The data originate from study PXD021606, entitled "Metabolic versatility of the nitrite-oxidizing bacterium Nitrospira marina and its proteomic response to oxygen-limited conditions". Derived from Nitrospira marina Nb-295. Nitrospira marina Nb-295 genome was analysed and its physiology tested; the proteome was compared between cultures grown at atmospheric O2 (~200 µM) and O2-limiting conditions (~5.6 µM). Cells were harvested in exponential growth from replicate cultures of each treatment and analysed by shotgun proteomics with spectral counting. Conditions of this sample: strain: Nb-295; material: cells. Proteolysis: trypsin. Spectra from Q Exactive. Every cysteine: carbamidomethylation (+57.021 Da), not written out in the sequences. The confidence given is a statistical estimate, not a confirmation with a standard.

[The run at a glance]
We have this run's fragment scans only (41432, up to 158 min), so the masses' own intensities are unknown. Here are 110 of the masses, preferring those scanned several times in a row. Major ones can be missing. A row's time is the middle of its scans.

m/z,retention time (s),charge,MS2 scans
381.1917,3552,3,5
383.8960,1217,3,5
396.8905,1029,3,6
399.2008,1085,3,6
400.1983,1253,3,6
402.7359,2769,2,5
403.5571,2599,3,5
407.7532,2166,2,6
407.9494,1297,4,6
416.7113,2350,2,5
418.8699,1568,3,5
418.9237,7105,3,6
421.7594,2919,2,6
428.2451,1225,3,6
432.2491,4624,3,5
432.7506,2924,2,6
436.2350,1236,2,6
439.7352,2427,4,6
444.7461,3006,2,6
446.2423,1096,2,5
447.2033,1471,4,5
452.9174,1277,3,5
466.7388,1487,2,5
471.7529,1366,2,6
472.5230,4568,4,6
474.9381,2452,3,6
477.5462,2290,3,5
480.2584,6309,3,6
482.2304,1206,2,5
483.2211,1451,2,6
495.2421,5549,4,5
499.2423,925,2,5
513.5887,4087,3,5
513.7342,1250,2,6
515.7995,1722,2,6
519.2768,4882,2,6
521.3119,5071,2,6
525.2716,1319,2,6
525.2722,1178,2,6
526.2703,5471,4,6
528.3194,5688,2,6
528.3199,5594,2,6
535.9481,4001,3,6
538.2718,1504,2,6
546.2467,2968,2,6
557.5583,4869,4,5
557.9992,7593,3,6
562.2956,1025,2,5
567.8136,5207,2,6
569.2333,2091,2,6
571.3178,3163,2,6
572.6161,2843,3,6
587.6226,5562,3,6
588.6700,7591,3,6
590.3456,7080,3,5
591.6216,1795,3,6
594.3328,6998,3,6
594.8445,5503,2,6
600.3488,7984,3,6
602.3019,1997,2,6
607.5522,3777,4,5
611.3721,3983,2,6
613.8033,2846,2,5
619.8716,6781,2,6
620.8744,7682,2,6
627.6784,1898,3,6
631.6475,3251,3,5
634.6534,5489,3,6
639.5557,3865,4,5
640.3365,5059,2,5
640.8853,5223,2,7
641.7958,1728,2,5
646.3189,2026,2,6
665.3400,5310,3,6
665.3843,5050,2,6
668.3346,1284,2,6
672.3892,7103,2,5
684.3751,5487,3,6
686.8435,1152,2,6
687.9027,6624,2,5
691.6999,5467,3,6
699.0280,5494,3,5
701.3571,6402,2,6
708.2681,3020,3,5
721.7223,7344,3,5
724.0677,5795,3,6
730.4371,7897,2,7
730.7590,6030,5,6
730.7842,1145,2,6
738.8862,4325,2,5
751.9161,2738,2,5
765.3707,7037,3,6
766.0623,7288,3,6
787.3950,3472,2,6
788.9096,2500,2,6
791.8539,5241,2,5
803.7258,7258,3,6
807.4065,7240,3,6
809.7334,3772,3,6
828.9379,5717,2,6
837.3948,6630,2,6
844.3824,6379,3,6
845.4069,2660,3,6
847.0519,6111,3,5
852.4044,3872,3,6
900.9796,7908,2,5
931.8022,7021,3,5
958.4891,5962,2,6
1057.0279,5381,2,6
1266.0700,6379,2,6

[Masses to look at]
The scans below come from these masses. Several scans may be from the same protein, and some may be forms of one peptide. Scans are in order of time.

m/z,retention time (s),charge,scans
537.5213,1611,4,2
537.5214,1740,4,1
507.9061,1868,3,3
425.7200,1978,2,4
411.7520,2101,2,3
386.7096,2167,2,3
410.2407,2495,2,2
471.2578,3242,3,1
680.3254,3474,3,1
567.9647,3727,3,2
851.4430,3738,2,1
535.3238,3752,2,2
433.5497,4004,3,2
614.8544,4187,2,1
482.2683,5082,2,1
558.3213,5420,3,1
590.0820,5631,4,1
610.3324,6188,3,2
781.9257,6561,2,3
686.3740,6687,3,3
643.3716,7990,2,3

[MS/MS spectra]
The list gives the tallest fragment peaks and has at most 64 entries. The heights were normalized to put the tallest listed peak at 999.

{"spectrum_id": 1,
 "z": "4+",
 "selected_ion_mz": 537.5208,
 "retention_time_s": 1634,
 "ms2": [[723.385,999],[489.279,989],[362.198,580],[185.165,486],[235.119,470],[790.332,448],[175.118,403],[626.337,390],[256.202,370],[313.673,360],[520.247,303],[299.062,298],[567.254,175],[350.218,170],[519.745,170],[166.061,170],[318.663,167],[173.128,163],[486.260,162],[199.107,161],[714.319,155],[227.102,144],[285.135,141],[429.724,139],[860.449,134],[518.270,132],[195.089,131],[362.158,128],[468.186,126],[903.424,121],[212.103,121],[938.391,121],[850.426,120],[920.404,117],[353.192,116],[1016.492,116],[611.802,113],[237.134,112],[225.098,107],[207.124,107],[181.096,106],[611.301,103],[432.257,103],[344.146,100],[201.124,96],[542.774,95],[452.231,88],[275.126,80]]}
Assignments: {"175.118": "y1", "432.257": "y4", "489.279": "y5", "626.337": "y6", "313.673": "y6^2", "723.385": "y7", "362.198": "y7^2", "860.449": "y8", "542.774": "y10^2", "611.301": "y11^2", "350.218": "b3", "353.192": "y7-18^2", "185.165": "a2", "173.128": "SI-28 internal", "195.089": "HG internal", "201.124": "SI internal", "207.124": "HP-28 internal", "225.098": "HS internal", "235.119": "HP internal", "237.134": "VH internal", "275.126": "HH internal", "285.135": "FH internal", "344.146": "HSH-18 internal", "362.158": "HSH internal", "611.802": "y11^2+i"}
Best match: LVHGGSEVFHSHHPHGGSIR - about even, 60%; IVHGGSEVFHSHHPHGGSIR - less likely, 25%
I/L variants: identical fragment masses.

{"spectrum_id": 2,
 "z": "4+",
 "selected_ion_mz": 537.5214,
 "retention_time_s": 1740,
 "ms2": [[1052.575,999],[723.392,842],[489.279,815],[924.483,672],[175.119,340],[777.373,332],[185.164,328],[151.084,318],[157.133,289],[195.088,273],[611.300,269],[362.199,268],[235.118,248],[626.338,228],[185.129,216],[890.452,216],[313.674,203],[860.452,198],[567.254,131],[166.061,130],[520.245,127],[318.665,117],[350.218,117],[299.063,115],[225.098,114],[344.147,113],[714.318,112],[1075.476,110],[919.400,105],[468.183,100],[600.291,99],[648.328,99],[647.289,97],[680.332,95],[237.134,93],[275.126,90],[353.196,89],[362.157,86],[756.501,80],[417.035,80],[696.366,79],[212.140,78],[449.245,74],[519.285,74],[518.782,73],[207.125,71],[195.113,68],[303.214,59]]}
Assignments: {"175.119": "y1", "489.279": "y5", "626.338": "y6", "313.674": "y6^2", "723.392": "y7", "362.199": "y7^2", "860.452": "y8", "611.300": "y11^2", "350.218": "b3", "680.332": "b7", "353.196": "y7-18^2", "185.164": "a2", "344.147": "HSH-18 internal", "362.157": "HSH internal"}
Best match: LVHGGSEVFHSHHPHGGSIR - about even, 60%; IVHGGSEVFHSHHPHGGSIR - less likely, 30%
I/L variants: identical fragment masses.

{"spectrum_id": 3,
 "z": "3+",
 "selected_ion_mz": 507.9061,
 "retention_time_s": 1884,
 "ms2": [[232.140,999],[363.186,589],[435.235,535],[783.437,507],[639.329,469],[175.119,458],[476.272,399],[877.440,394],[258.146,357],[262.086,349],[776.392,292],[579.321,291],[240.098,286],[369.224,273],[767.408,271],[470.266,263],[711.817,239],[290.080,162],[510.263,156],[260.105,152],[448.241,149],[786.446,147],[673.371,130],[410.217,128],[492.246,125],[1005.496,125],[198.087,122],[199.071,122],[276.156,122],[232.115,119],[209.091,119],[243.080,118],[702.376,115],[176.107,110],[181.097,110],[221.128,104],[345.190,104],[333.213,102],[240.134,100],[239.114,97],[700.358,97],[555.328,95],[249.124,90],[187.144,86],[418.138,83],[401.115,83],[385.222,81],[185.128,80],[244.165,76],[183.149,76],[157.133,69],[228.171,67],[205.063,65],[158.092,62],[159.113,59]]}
Assignments: {"276.156": "y2", "363.186": "y3", "476.272": "y4", "639.329": "y5", "776.392": "y6", "877.440": "y7", "1005.496": "y8", "711.817": "y11^2", "260.105": "b2", "258.146": "y2-18", "418.138": "CEQ internal"}
Best match: VCEQQTHYLSEK - almost certain, 99%

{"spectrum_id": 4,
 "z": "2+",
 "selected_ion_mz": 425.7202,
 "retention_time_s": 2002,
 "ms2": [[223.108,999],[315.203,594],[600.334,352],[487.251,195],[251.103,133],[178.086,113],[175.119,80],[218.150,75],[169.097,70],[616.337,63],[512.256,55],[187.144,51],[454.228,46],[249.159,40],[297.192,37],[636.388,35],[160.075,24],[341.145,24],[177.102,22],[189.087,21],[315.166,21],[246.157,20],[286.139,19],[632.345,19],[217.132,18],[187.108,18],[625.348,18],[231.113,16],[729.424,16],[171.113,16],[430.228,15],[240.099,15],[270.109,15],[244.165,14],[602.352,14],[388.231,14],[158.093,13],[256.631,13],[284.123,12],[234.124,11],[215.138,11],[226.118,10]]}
Assignments: {"218.150": "y2", "315.203": "y3", "430.228": "y4", "487.251": "y5", "600.334": "y6", "251.103": "b2", "297.192": "y3-18", "223.108": "a2", "169.097": "PA internal", "171.113": "LG internal", "270.109": "GDP internal", "284.123": "DPA internal", "286.139": "LGD internal", "341.145": "GDPA internal"}
Best match: SYLGDPAK - about even, 60%; SYIGDPAK - less likely, 25%; something else - less likely, 15%
I/L variants: identical fragment masses.

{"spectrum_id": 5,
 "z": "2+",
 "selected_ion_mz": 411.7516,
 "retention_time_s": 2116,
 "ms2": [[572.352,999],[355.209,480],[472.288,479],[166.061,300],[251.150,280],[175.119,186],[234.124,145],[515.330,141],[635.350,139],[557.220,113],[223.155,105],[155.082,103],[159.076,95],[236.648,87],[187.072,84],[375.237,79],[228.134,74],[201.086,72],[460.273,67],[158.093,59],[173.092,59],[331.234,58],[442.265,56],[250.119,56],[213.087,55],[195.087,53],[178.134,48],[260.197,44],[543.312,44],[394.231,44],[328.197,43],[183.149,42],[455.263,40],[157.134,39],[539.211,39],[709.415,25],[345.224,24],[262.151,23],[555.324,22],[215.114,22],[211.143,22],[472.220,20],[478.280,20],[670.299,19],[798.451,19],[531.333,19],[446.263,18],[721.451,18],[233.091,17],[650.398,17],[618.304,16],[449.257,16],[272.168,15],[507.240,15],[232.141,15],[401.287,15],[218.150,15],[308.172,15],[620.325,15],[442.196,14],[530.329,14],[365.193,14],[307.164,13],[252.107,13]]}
Assignments: {"175.119": "y1", "232.141": "y2", "345.224": "y3", "515.330": "y5", "572.352": "y6", "709.415": "y7", "355.209": "y7^2", "251.150": "b2", "308.172": "b3", "365.193": "b4", "478.280": "b5", "158.093": "y1-17", "215.114": "y2-17", "328.197": "y3-17", "555.324": "y6-17", "223.155": "a2", "195.087": "HG internal", "228.134": "GGL internal", "252.107": "HGG internal"}
Best match: IHGGLLGR - almost certain, 99%

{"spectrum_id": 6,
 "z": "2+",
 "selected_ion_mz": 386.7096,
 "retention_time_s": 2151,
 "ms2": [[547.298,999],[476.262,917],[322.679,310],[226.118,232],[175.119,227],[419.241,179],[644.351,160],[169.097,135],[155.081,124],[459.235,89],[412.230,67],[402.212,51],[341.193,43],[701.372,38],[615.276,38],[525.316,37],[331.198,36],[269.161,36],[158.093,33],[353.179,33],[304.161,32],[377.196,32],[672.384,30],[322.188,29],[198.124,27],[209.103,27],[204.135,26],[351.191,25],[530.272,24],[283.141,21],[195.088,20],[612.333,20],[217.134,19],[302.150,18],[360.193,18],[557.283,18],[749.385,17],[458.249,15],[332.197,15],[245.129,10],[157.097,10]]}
Assignments: {"175.119": "y1", "322.188": "y2", "419.241": "y3", "476.262": "y4", "547.298": "y5", "644.351": "y6", "322.679": "y6^2", "701.372": "y7", "351.191": "y7^2", "226.118": "b3", "158.093": "y1-17", "402.212": "y3-17", "458.249": "y4-18", "459.235": "y4-17", "530.272": "y5-17", "198.124": "a3", "155.081": "GP internal", "169.097": "PA internal", "217.134": "PF-28 internal", "245.129": "PF internal", "283.141": "GPAG internal", "302.150": "GPF internal"}
Best match: AGPAGPFR - almost certain, 99%

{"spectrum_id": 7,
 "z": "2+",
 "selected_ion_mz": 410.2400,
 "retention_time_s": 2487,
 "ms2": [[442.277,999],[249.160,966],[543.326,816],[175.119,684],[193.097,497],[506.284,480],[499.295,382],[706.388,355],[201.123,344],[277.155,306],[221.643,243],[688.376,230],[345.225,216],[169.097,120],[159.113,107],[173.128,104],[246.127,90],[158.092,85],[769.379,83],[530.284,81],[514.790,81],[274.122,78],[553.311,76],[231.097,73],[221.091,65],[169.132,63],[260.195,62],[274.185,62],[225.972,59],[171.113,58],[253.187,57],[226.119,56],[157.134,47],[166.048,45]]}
Assignments: {"175.119": "y1", "274.185": "y2", "345.225": "y3", "442.277": "y4", "221.643": "y4^2", "543.326": "y5", "706.388": "y6", "277.155": "b2", "158.092": "y1-17", "688.376": "y6-18", "249.160": "a2", "169.097": "PA internal", "171.113": "AV internal"}
Best match: LYTPAVR - almost certain, 99%

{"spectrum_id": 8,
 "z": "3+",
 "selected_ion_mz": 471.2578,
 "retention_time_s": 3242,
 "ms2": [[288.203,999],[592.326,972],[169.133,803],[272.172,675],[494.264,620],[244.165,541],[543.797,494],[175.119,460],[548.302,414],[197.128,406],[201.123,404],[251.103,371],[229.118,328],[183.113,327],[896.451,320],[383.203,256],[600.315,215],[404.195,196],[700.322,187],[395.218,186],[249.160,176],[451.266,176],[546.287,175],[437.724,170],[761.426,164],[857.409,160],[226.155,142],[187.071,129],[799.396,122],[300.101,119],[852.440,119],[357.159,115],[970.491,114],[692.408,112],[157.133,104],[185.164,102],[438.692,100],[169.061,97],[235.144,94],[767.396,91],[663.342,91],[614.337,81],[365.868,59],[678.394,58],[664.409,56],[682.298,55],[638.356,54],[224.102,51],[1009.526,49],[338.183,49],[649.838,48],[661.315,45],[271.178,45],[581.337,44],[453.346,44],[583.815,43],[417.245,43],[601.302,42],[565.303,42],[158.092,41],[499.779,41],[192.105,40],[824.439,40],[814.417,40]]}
Assignments: none made
Best match: no reliable match

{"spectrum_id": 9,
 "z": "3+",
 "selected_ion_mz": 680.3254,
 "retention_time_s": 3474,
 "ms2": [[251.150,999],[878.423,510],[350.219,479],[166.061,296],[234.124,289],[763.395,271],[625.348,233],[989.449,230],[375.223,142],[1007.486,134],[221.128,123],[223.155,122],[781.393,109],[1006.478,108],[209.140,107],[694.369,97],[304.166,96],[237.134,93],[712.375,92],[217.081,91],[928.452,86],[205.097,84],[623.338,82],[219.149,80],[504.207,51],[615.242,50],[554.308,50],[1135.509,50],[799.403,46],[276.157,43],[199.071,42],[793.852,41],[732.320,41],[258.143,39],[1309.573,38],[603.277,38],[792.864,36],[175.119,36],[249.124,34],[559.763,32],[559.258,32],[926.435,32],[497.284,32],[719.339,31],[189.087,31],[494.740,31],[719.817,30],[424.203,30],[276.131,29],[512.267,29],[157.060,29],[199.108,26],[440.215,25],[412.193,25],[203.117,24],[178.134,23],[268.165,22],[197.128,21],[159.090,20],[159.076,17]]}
Assignments: {"175.119": "y1", "304.166": "y2", "251.150": "b2", "350.219": "b3", "497.284": "b4", "554.308": "b5", "625.348": "b6", "712.375": "b7", "412.193": "y7-18^2", "1309.573": "y11-17", "694.369": "b7-18", "223.155": "a2"}
Best match: IHVFGASNEQNGM[Oxidation]FSVER at M+1 - more likely than not, 80%; IHVFGASNEQN[Deamidated]GM[Oxidation]FSVER - less likely, 5%
A deamidated peptide is hard to tell from a heavier isotope of the unmodified one.

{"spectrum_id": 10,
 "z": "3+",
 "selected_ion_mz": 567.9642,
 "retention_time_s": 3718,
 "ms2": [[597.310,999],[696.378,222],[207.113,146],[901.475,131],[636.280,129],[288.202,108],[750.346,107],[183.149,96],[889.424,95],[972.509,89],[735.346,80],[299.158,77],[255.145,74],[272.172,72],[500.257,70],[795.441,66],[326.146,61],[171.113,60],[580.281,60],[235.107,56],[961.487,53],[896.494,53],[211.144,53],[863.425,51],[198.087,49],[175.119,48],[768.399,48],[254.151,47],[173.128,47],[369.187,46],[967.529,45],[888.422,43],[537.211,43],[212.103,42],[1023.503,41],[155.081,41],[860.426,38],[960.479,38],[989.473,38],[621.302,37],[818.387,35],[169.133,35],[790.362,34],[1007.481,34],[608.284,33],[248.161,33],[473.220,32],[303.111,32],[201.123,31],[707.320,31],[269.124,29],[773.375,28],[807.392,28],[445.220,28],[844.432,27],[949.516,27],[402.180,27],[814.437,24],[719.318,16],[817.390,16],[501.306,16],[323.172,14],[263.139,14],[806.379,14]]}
Assignments: {"175.119": "y1", "272.172": "y2", "500.257": "y4", "597.310": "y5", "299.158": "y5^2", "696.378": "y6", "795.441": "y7", "896.494": "y8", "967.529": "y9", "402.180": "b4", "473.220": "b5", "636.280": "b6", "735.346": "b7", "806.379": "b8", "255.145": "y2-17", "369.187": "y3-17", "580.281": "y5-17", "949.516": "y9-18", "889.424": "b9-18", "445.220": "a5", "608.284": "a6", "171.113": "VA internal", "173.128": "TV-28 internal", "201.123": "TV internal", "207.113": "AY-28 internal", "212.103": "PN internal", "235.107": "AY internal", "263.139": "YV internal", "326.146": "PNN internal"}
Best match: LAGCAYVATVVPNNPR - almost certain, 99%

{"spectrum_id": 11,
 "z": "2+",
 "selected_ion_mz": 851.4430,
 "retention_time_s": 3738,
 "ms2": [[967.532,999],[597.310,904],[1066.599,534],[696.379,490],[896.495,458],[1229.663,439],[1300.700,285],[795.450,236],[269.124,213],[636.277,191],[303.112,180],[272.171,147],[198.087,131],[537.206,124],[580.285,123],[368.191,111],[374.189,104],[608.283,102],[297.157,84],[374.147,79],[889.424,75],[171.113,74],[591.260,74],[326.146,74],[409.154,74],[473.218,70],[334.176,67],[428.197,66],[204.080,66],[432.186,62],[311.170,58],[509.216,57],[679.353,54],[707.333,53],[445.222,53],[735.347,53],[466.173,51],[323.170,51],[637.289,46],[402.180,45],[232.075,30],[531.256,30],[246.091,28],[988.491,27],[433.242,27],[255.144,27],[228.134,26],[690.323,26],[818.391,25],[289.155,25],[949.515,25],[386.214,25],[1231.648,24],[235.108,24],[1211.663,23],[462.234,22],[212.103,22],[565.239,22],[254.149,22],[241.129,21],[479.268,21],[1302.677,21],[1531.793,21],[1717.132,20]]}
The same neutral mass as scan 10, in a different charge state and at about the same time. Shared peaks include scan 10's b6, b7, y2, y5, y6, y7, y8 and y9.
Assignments: {"272.171": "y2", "386.214": "y3", "597.310": "y5", "696.379": "y6", "795.450": "y7", "896.495": "y8", "967.532": "y9", "1066.599": "y10", "1229.663": "y11", "1300.700": "y12", "402.180": "b4", "473.218": "b5", "636.277": "b6", "735.347": "b7", "255.144": "y2-17", "580.285": "y5-17", "679.353": "y6-17", "949.515": "y9-18", "1211.663": "y11-18", "889.424": "b9-18", "988.491": "b10-18", "445.222": "a5", "608.283": "a6", "171.113": "VA internal", "204.080": "CA-28 internal", "212.103": "PN internal", "232.075": "CA internal", "235.108": "AY internal", "311.170": "VPN internal", "326.146": "PNN internal", "334.176": "AYV internal"}
Best match: LAGCAYVATVVPNNPR - almost certain, 99%

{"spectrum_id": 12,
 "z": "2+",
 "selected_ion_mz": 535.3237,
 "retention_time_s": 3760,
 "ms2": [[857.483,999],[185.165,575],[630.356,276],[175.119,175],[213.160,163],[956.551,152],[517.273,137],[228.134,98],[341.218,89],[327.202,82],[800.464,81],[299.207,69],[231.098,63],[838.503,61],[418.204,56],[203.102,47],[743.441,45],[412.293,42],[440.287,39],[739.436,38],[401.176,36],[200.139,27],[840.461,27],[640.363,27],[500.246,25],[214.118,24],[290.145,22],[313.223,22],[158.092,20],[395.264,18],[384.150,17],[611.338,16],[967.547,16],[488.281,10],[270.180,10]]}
Assignments: {"175.119": "y1", "290.145": "y2", "418.204": "y3", "517.273": "y4", "630.356": "y5", "743.441": "y6", "800.464": "y7", "857.483": "y8", "956.551": "y9", "213.160": "b2", "270.180": "b3", "327.202": "b4", "440.287": "b5", "158.092": "y1-17", "401.176": "y3-17", "500.246": "y4-17", "840.461": "y8-17", "185.165": "a2", "299.207": "a4", "412.293": "a5", "200.139": "VQ-28 internal", "214.118": "VGG internal", "228.134": "VQ internal", "341.218": "IVQ internal"}
Best match: LVGGLIVQDR - almost certain, 99%

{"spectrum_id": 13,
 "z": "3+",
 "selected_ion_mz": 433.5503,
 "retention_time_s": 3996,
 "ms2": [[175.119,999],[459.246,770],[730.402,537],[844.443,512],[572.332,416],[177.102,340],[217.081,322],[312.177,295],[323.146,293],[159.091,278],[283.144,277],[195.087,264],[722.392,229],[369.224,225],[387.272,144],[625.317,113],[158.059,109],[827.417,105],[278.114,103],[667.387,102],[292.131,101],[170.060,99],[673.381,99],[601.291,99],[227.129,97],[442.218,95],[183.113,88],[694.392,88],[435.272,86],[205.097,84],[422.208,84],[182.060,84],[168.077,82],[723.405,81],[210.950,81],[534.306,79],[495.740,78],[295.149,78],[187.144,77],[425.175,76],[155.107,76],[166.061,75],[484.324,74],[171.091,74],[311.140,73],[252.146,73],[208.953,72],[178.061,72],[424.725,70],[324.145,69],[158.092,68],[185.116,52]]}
Assignments: {"175.119": "y1", "312.177": "y2", "459.246": "y3", "572.332": "y4", "673.381": "y5", "730.402": "y6", "844.443": "y7", "292.131": "b3", "158.092": "y1-17", "295.149": "y2-17", "442.218": "y3-17", "827.417": "y7-17", "495.740": "y8-17^2", "177.102": "GF-28 internal", "205.097": "GF internal", "278.114": "YN internal", "283.144": "FY-28 internal", "311.140": "FY internal"}
Best match: SGFYNGTIFHR - almost certain, 99%

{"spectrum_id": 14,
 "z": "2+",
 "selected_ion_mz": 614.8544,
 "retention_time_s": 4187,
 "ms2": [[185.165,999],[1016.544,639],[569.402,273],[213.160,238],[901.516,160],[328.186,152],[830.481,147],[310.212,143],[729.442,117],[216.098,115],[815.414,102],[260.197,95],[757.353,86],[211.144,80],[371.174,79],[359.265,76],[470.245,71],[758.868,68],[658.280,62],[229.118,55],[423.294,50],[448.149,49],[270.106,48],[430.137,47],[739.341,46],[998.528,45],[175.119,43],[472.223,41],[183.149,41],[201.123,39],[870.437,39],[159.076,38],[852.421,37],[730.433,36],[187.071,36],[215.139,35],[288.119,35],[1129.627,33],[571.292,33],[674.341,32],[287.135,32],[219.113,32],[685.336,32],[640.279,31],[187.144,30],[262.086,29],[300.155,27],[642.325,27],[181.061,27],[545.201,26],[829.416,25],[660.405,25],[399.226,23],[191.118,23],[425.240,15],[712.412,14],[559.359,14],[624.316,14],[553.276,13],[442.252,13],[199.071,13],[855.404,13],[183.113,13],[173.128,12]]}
Assignments: {"260.197": "y2", "359.265": "y3", "569.402": "y5", "830.481": "y7", "901.516": "y8", "1016.544": "y9", "1129.627": "y10", "213.160": "b2", "328.186": "b3", "399.226": "b4", "757.353": "b7", "870.437": "b8", "712.412": "y6-17", "442.252": "y8-18^2", "998.528": "y9-18", "739.341": "b7-18", "852.421": "b8-18", "185.165": "a2", "159.076": "DA-28 internal", "183.149": "PL-28 internal", "187.071": "DA internal", "201.123": "ID-28 internal", "211.144": "PL internal", "229.118": "ID internal", "262.086": "TC internal", "270.106": "DAT-18 internal", "288.119": "DAT internal", "300.155": "IDA internal", "310.212": "PLV internal", "371.174": "CPL internal", "423.294": "PLVI internal", "448.149": "DATC internal", "470.245": "CPLV internal", "472.223": "TCPL internal"}
Best match: VIDATCPLVIK - almost certain, 99%

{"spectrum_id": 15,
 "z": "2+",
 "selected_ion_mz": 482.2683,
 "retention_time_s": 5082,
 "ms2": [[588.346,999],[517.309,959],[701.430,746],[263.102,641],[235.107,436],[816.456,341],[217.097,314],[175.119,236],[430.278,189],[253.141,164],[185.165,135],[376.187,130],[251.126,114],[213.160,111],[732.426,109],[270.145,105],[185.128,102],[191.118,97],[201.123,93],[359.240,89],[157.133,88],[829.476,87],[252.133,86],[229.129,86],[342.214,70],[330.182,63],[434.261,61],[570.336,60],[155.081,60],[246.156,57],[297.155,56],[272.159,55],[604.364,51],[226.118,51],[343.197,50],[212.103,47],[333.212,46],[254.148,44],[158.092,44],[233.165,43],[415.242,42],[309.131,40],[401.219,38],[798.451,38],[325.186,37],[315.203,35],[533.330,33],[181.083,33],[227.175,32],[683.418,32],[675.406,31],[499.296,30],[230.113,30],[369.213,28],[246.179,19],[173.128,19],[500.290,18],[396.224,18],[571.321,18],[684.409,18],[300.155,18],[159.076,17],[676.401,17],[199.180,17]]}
Assignments: {"175.119": "y1", "246.156": "y2", "359.240": "y3", "430.278": "y4", "517.309": "y5", "588.346": "y6", "701.430": "y7", "816.456": "y8", "263.102": "b2", "376.187": "b3", "158.092": "y1-17", "229.129": "y2-17", "342.214": "y3-17", "499.296": "y5-18", "570.336": "y6-18", "571.321": "y6-17", "683.418": "y7-18", "684.409": "y7-17", "798.451": "y8-18", "235.107": "a2", "157.133": "LA-28 internal", "159.076": "AS internal", "185.128": "LA internal", "212.103": "ASA-18 internal", "230.113": "ASA internal", "254.148": "LAS-18 internal", "272.159": "LAS internal", "300.155": "DLA internal", "343.197": "LASA internal"}
Best match: FDLASALAR - almost certain, 99%

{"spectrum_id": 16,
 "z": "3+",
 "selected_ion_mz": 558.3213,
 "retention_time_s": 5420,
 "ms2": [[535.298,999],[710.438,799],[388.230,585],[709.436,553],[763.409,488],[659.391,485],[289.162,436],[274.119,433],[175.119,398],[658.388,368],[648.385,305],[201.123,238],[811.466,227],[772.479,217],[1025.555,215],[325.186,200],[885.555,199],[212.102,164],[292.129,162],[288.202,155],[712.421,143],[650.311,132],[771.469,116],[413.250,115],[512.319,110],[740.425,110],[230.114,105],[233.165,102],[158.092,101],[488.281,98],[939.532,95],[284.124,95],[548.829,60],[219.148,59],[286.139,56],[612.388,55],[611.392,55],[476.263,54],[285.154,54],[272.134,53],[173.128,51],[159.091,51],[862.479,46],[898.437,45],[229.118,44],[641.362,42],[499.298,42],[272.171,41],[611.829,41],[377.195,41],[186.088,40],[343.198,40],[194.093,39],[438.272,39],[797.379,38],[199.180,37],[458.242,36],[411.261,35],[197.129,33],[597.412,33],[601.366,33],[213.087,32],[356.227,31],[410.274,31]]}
Assignments: none made
Best match: none found

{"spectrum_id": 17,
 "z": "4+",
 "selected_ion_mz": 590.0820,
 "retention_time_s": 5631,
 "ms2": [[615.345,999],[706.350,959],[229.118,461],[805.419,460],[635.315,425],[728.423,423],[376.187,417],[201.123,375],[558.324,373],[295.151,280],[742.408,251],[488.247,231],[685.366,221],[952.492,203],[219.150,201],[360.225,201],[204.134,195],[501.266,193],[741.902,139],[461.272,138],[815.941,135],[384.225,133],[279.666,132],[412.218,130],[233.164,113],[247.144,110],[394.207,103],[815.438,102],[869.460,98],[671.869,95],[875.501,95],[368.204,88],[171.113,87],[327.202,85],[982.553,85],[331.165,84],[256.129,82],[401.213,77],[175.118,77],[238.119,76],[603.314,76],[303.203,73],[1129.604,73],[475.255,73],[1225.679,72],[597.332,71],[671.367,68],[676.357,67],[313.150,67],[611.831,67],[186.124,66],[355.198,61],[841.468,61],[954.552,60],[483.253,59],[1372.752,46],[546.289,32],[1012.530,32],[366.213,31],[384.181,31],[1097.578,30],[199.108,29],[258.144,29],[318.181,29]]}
Assignments: {"204.134": "y2", "303.203": "y3", "360.225": "y4", "461.272": "y5", "558.324": "y6", "279.666": "y6^2", "615.345": "y7", "728.423": "y8", "875.501": "y9", "258.144": "b3", "501.266": "b5", "611.831": "b12^2", "685.366": "b13^2", "741.902": "b14^2", "815.438": "b15^2", "186.124": "y2-18", "597.332": "y7-18", "603.314": "b12-17^2", "676.357": "b13-18^2", "1097.578": "b22-17^2", "238.119": "GPT-18 internal", "256.129": "GPT internal", "313.150": "GPTG internal", "318.181": "FLG internal", "355.198": "PIGS internal", "368.204": "PNR internal", "412.218": "PTGVG internal", "815.941": "b15^2+i"}
Best match: SGIKDPNRPIGSFLFLGPTGVGK - almost certain, 99%

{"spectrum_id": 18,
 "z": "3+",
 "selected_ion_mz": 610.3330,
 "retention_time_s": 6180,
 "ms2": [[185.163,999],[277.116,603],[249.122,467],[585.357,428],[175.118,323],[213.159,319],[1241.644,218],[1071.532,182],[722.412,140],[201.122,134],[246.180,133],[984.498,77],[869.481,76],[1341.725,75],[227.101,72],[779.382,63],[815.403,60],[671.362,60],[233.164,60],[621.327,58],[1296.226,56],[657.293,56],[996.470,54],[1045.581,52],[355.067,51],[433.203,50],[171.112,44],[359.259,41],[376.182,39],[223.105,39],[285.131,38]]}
Assignments: {"246.180": "y2", "359.259": "y3", "585.357": "y5", "722.412": "y6", "869.481": "y7", "984.498": "y8", "1071.532": "y9", "1241.644": "y11", "621.327": "y11^2", "213.159": "b2", "185.163": "a2", "171.112": "GL internal", "201.122": "LS internal", "227.101": "PE internal", "249.122": "FE-28 internal", "277.116": "FE internal", "285.131": "FH internal", "376.182": "FEV internal", "433.203": "FEVG internal"}
Best match: VIFEVGLSDFHPELVK - almost certain, 99%

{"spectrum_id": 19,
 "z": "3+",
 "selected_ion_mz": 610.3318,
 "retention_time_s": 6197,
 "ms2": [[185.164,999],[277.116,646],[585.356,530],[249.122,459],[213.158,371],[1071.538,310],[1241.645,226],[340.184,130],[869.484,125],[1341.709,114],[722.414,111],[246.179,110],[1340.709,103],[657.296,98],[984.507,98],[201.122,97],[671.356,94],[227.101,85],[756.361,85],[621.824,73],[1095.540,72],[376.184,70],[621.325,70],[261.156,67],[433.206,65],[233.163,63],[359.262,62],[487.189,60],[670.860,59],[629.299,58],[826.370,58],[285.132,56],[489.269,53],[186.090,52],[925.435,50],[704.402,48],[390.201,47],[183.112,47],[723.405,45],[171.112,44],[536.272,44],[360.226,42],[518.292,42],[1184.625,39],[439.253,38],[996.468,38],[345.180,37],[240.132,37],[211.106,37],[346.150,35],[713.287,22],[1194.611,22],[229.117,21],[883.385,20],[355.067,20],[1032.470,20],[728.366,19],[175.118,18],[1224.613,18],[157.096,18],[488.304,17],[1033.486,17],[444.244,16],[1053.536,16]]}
The same precursor as scan 18 and at about the same time. Recurring here: scan 18's y3, y5, y6, y7, y8, y9, y11 and y11^2.
Assignments: {"246.179": "y2", "359.262": "y3", "488.304": "y4", "585.356": "y5", "722.414": "y6", "869.484": "y7", "984.507": "y8", "1071.538": "y9", "536.272": "y9^2", "1184.625": "y10", "1241.645": "y11", "621.325": "y11^2", "1340.709": "y12", "670.860": "y12^2", "213.158": "b2", "360.226": "b3", "489.269": "b4", "704.402": "y6-18", "1053.536": "y9-18", "1224.613": "y11-17", "185.164": "a2", "157.096": "VG internal", "171.112": "GL internal", "183.112": "LS-18 internal", "201.122": "LS internal", "211.106": "EV-18 internal", "227.101": "PE internal", "229.117": "EV internal", "233.163": "IF-28 internal", "249.122": "FE-28 internal", "261.156": "IF internal", "277.116": "FE internal", "285.132": "FH internal", "340.184": "PEL internal", "376.184": "FEV internal", "390.201": "IFE internal", "433.206": "FEVG internal", "439.253": "PELV internal", "487.189": "SDFH internal", "621.824": "y11^2+i", "671.356": "y12^2+i", "1341.709": "y12+i"}
Best match: VIFEVGLSDFHPELVK - almost certain, 99%

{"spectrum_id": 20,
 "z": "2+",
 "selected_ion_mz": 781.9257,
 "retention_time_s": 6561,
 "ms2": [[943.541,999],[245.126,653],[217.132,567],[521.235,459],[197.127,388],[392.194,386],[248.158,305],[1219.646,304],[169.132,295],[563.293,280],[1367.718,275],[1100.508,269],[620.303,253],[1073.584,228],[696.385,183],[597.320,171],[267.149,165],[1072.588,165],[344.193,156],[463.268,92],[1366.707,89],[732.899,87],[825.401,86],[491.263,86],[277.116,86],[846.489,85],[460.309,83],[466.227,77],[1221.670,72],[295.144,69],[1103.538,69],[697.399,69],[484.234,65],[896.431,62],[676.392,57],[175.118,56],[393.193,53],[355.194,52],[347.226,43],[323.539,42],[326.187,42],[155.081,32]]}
Assignments: {"676.392": "y6", "846.489": "y8", "943.541": "y9", "1072.588": "y10", "1219.646": "y11", "1366.707": "y12", "197.127": "b2", "344.193": "b3", "491.263": "b4", "620.303": "b5", "463.268": "y9-18^2", "326.187": "b3-18", "169.132": "a2", "392.194": "PFF internal", "521.235": "PFFE internal"}
Best match: VPFFEPGITELVSK - highly likely, 90%

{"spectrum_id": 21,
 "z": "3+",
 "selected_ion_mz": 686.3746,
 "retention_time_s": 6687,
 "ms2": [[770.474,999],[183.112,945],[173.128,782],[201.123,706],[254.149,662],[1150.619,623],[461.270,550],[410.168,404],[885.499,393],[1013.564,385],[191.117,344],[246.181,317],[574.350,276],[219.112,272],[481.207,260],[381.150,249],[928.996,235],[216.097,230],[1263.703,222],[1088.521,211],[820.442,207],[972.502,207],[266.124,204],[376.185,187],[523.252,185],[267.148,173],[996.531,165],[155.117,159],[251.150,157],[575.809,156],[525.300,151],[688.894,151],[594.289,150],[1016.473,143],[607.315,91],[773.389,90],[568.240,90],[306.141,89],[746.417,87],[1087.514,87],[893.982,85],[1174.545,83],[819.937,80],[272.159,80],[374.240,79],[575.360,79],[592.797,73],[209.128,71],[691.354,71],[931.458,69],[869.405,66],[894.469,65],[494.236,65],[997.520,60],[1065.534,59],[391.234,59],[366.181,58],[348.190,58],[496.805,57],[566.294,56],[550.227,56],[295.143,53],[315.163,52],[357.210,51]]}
Assignments: {"246.181": "y2", "374.240": "y3", "461.270": "y4", "574.350": "y5", "770.474": "y7", "885.499": "y8", "1013.564": "y9", "1150.619": "y10", "575.809": "y10^2", "1263.703": "y11", "688.894": "y12^2", "746.417": "y13^2", "819.937": "y14^2", "928.996": "y16^2", "972.502": "y17^2", "201.123": "b2", "272.159": "b3", "566.294": "b5", "357.210": "y3-17", "996.531": "y9-17", "183.112": "b2-18", "254.149": "b3-18", "173.128": "a2", "191.117": "AF-28 internal", "216.097": "SQ internal", "219.112": "AF internal", "251.150": "LH internal", "266.124": "HQ internal", "267.148": "FF-28 internal", "295.143": "FF internal", "306.141": "SAF internal", "315.163": "SQV internal", "366.181": "AFF internal", "376.185": "FDI internal", "381.150": "HQD internal", "410.168": "FFD internal", "481.207": "AFFD internal", "494.236": "LHQD internal", "523.252": "FFDI internal", "525.300": "PVLSQ internal"}
Best match: LSAFFDILHQDPVLSQVK - almost certain, 99%

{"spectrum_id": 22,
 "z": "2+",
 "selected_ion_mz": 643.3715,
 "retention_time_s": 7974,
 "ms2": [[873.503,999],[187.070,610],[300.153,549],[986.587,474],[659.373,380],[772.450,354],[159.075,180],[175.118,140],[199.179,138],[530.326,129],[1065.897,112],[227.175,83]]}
Assignments: {"175.118": "y1", "530.326": "y4", "659.373": "y5", "772.450": "y6", "873.503": "y7", "986.587": "y8", "187.070": "b2", "300.153": "b3", "159.075": "a2", "199.179": "LL-28 internal", "227.175": "LL internal"}
Best match: DALLTLEEILR - almost certain, 99%

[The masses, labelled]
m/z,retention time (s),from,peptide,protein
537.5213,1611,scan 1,LVHGGSEVFHSHHPHGGSIR (I or L uncertain),Plastocyanin-like domain-containing protein (A0A0K2GIY6)
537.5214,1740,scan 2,LVHGGSEVFHSHHPHGGSIR (I or L uncertain),Plastocyanin-like domain-containing protein (A0A0K2GIY6)
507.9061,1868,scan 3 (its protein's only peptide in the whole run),VCEQQTHYLSEK,"Thiol peroxidase, Tpx-type (A0ABM8QBQ5) (rests on one peptide)"
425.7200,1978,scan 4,SYLGDPAK (I or L uncertain),Plastocyanin-like domain-containing protein (A0A0K2GIY6)
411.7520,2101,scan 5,IHGGLLGR,purH
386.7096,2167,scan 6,AGPAGPFR,"Putative Quinol-cytochrome c reductase, cytochrome b subunit (A0A0K2G872)"
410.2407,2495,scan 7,LYTPAVR,comD
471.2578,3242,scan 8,unknown,-
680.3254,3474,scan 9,IHVFGASNEQNGM[Oxidation]FSVER at M+1 (uncertain),Plastocyanin-like domain-containing protein (A0A0K2GIY6)
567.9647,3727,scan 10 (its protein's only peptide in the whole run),LAGCAYVATVVPNNPR,forB (rests on one peptide)
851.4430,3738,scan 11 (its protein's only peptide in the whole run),LAGCAYVATVVPNNPR,forB (rests on one peptide)
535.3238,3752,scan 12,LVGGLIVQDR,purH
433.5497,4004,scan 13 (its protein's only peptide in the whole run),SGFYNGTIFHR,ppiA (rests on one peptide)
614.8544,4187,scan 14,VIDATCPLVIK,ispH
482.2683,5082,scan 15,FDLASALAR,glgX
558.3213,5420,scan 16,unknown,-
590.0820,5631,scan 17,SGIKDPNRPIGSFLFLGPTGVGK,clpB
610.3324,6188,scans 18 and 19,VIFEVGLSDFHPELVK,rny
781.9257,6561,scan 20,VPFFEPGITELVSK,rkpK
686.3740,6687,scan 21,LSAFFDILHQDPVLSQVK,glgX
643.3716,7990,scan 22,DALLTLEEILR,Radical SAM superfamily protein (D8PAS8)

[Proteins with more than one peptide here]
- Scans 1, 2, 4 and 9: 3 peptides of Plastocyanin-like domain-containing protein (NITMOv2_4529, A0A0K2GIY6, Nitrospira moscoviensis). These scans cover residues 415-422, 425-444 and 1493-1510 of its 1610 residues.
- Scans 5 and 12: 2 peptides of Bifunctional purine biosynthesis protein PurH (purH, A0ABM8RSK6, Nitrospira defluvii). These scans cover residues 72-79 and 372-381 of its 517 residues.
- Scans 15 and 21: 2 peptides of Glycogen operon protein GlgX-like protein (glgX, A0A0K2GH55, Nitrospira moscoviensis). These scans cover residues 353-361 and 369-386 of its 715 residues.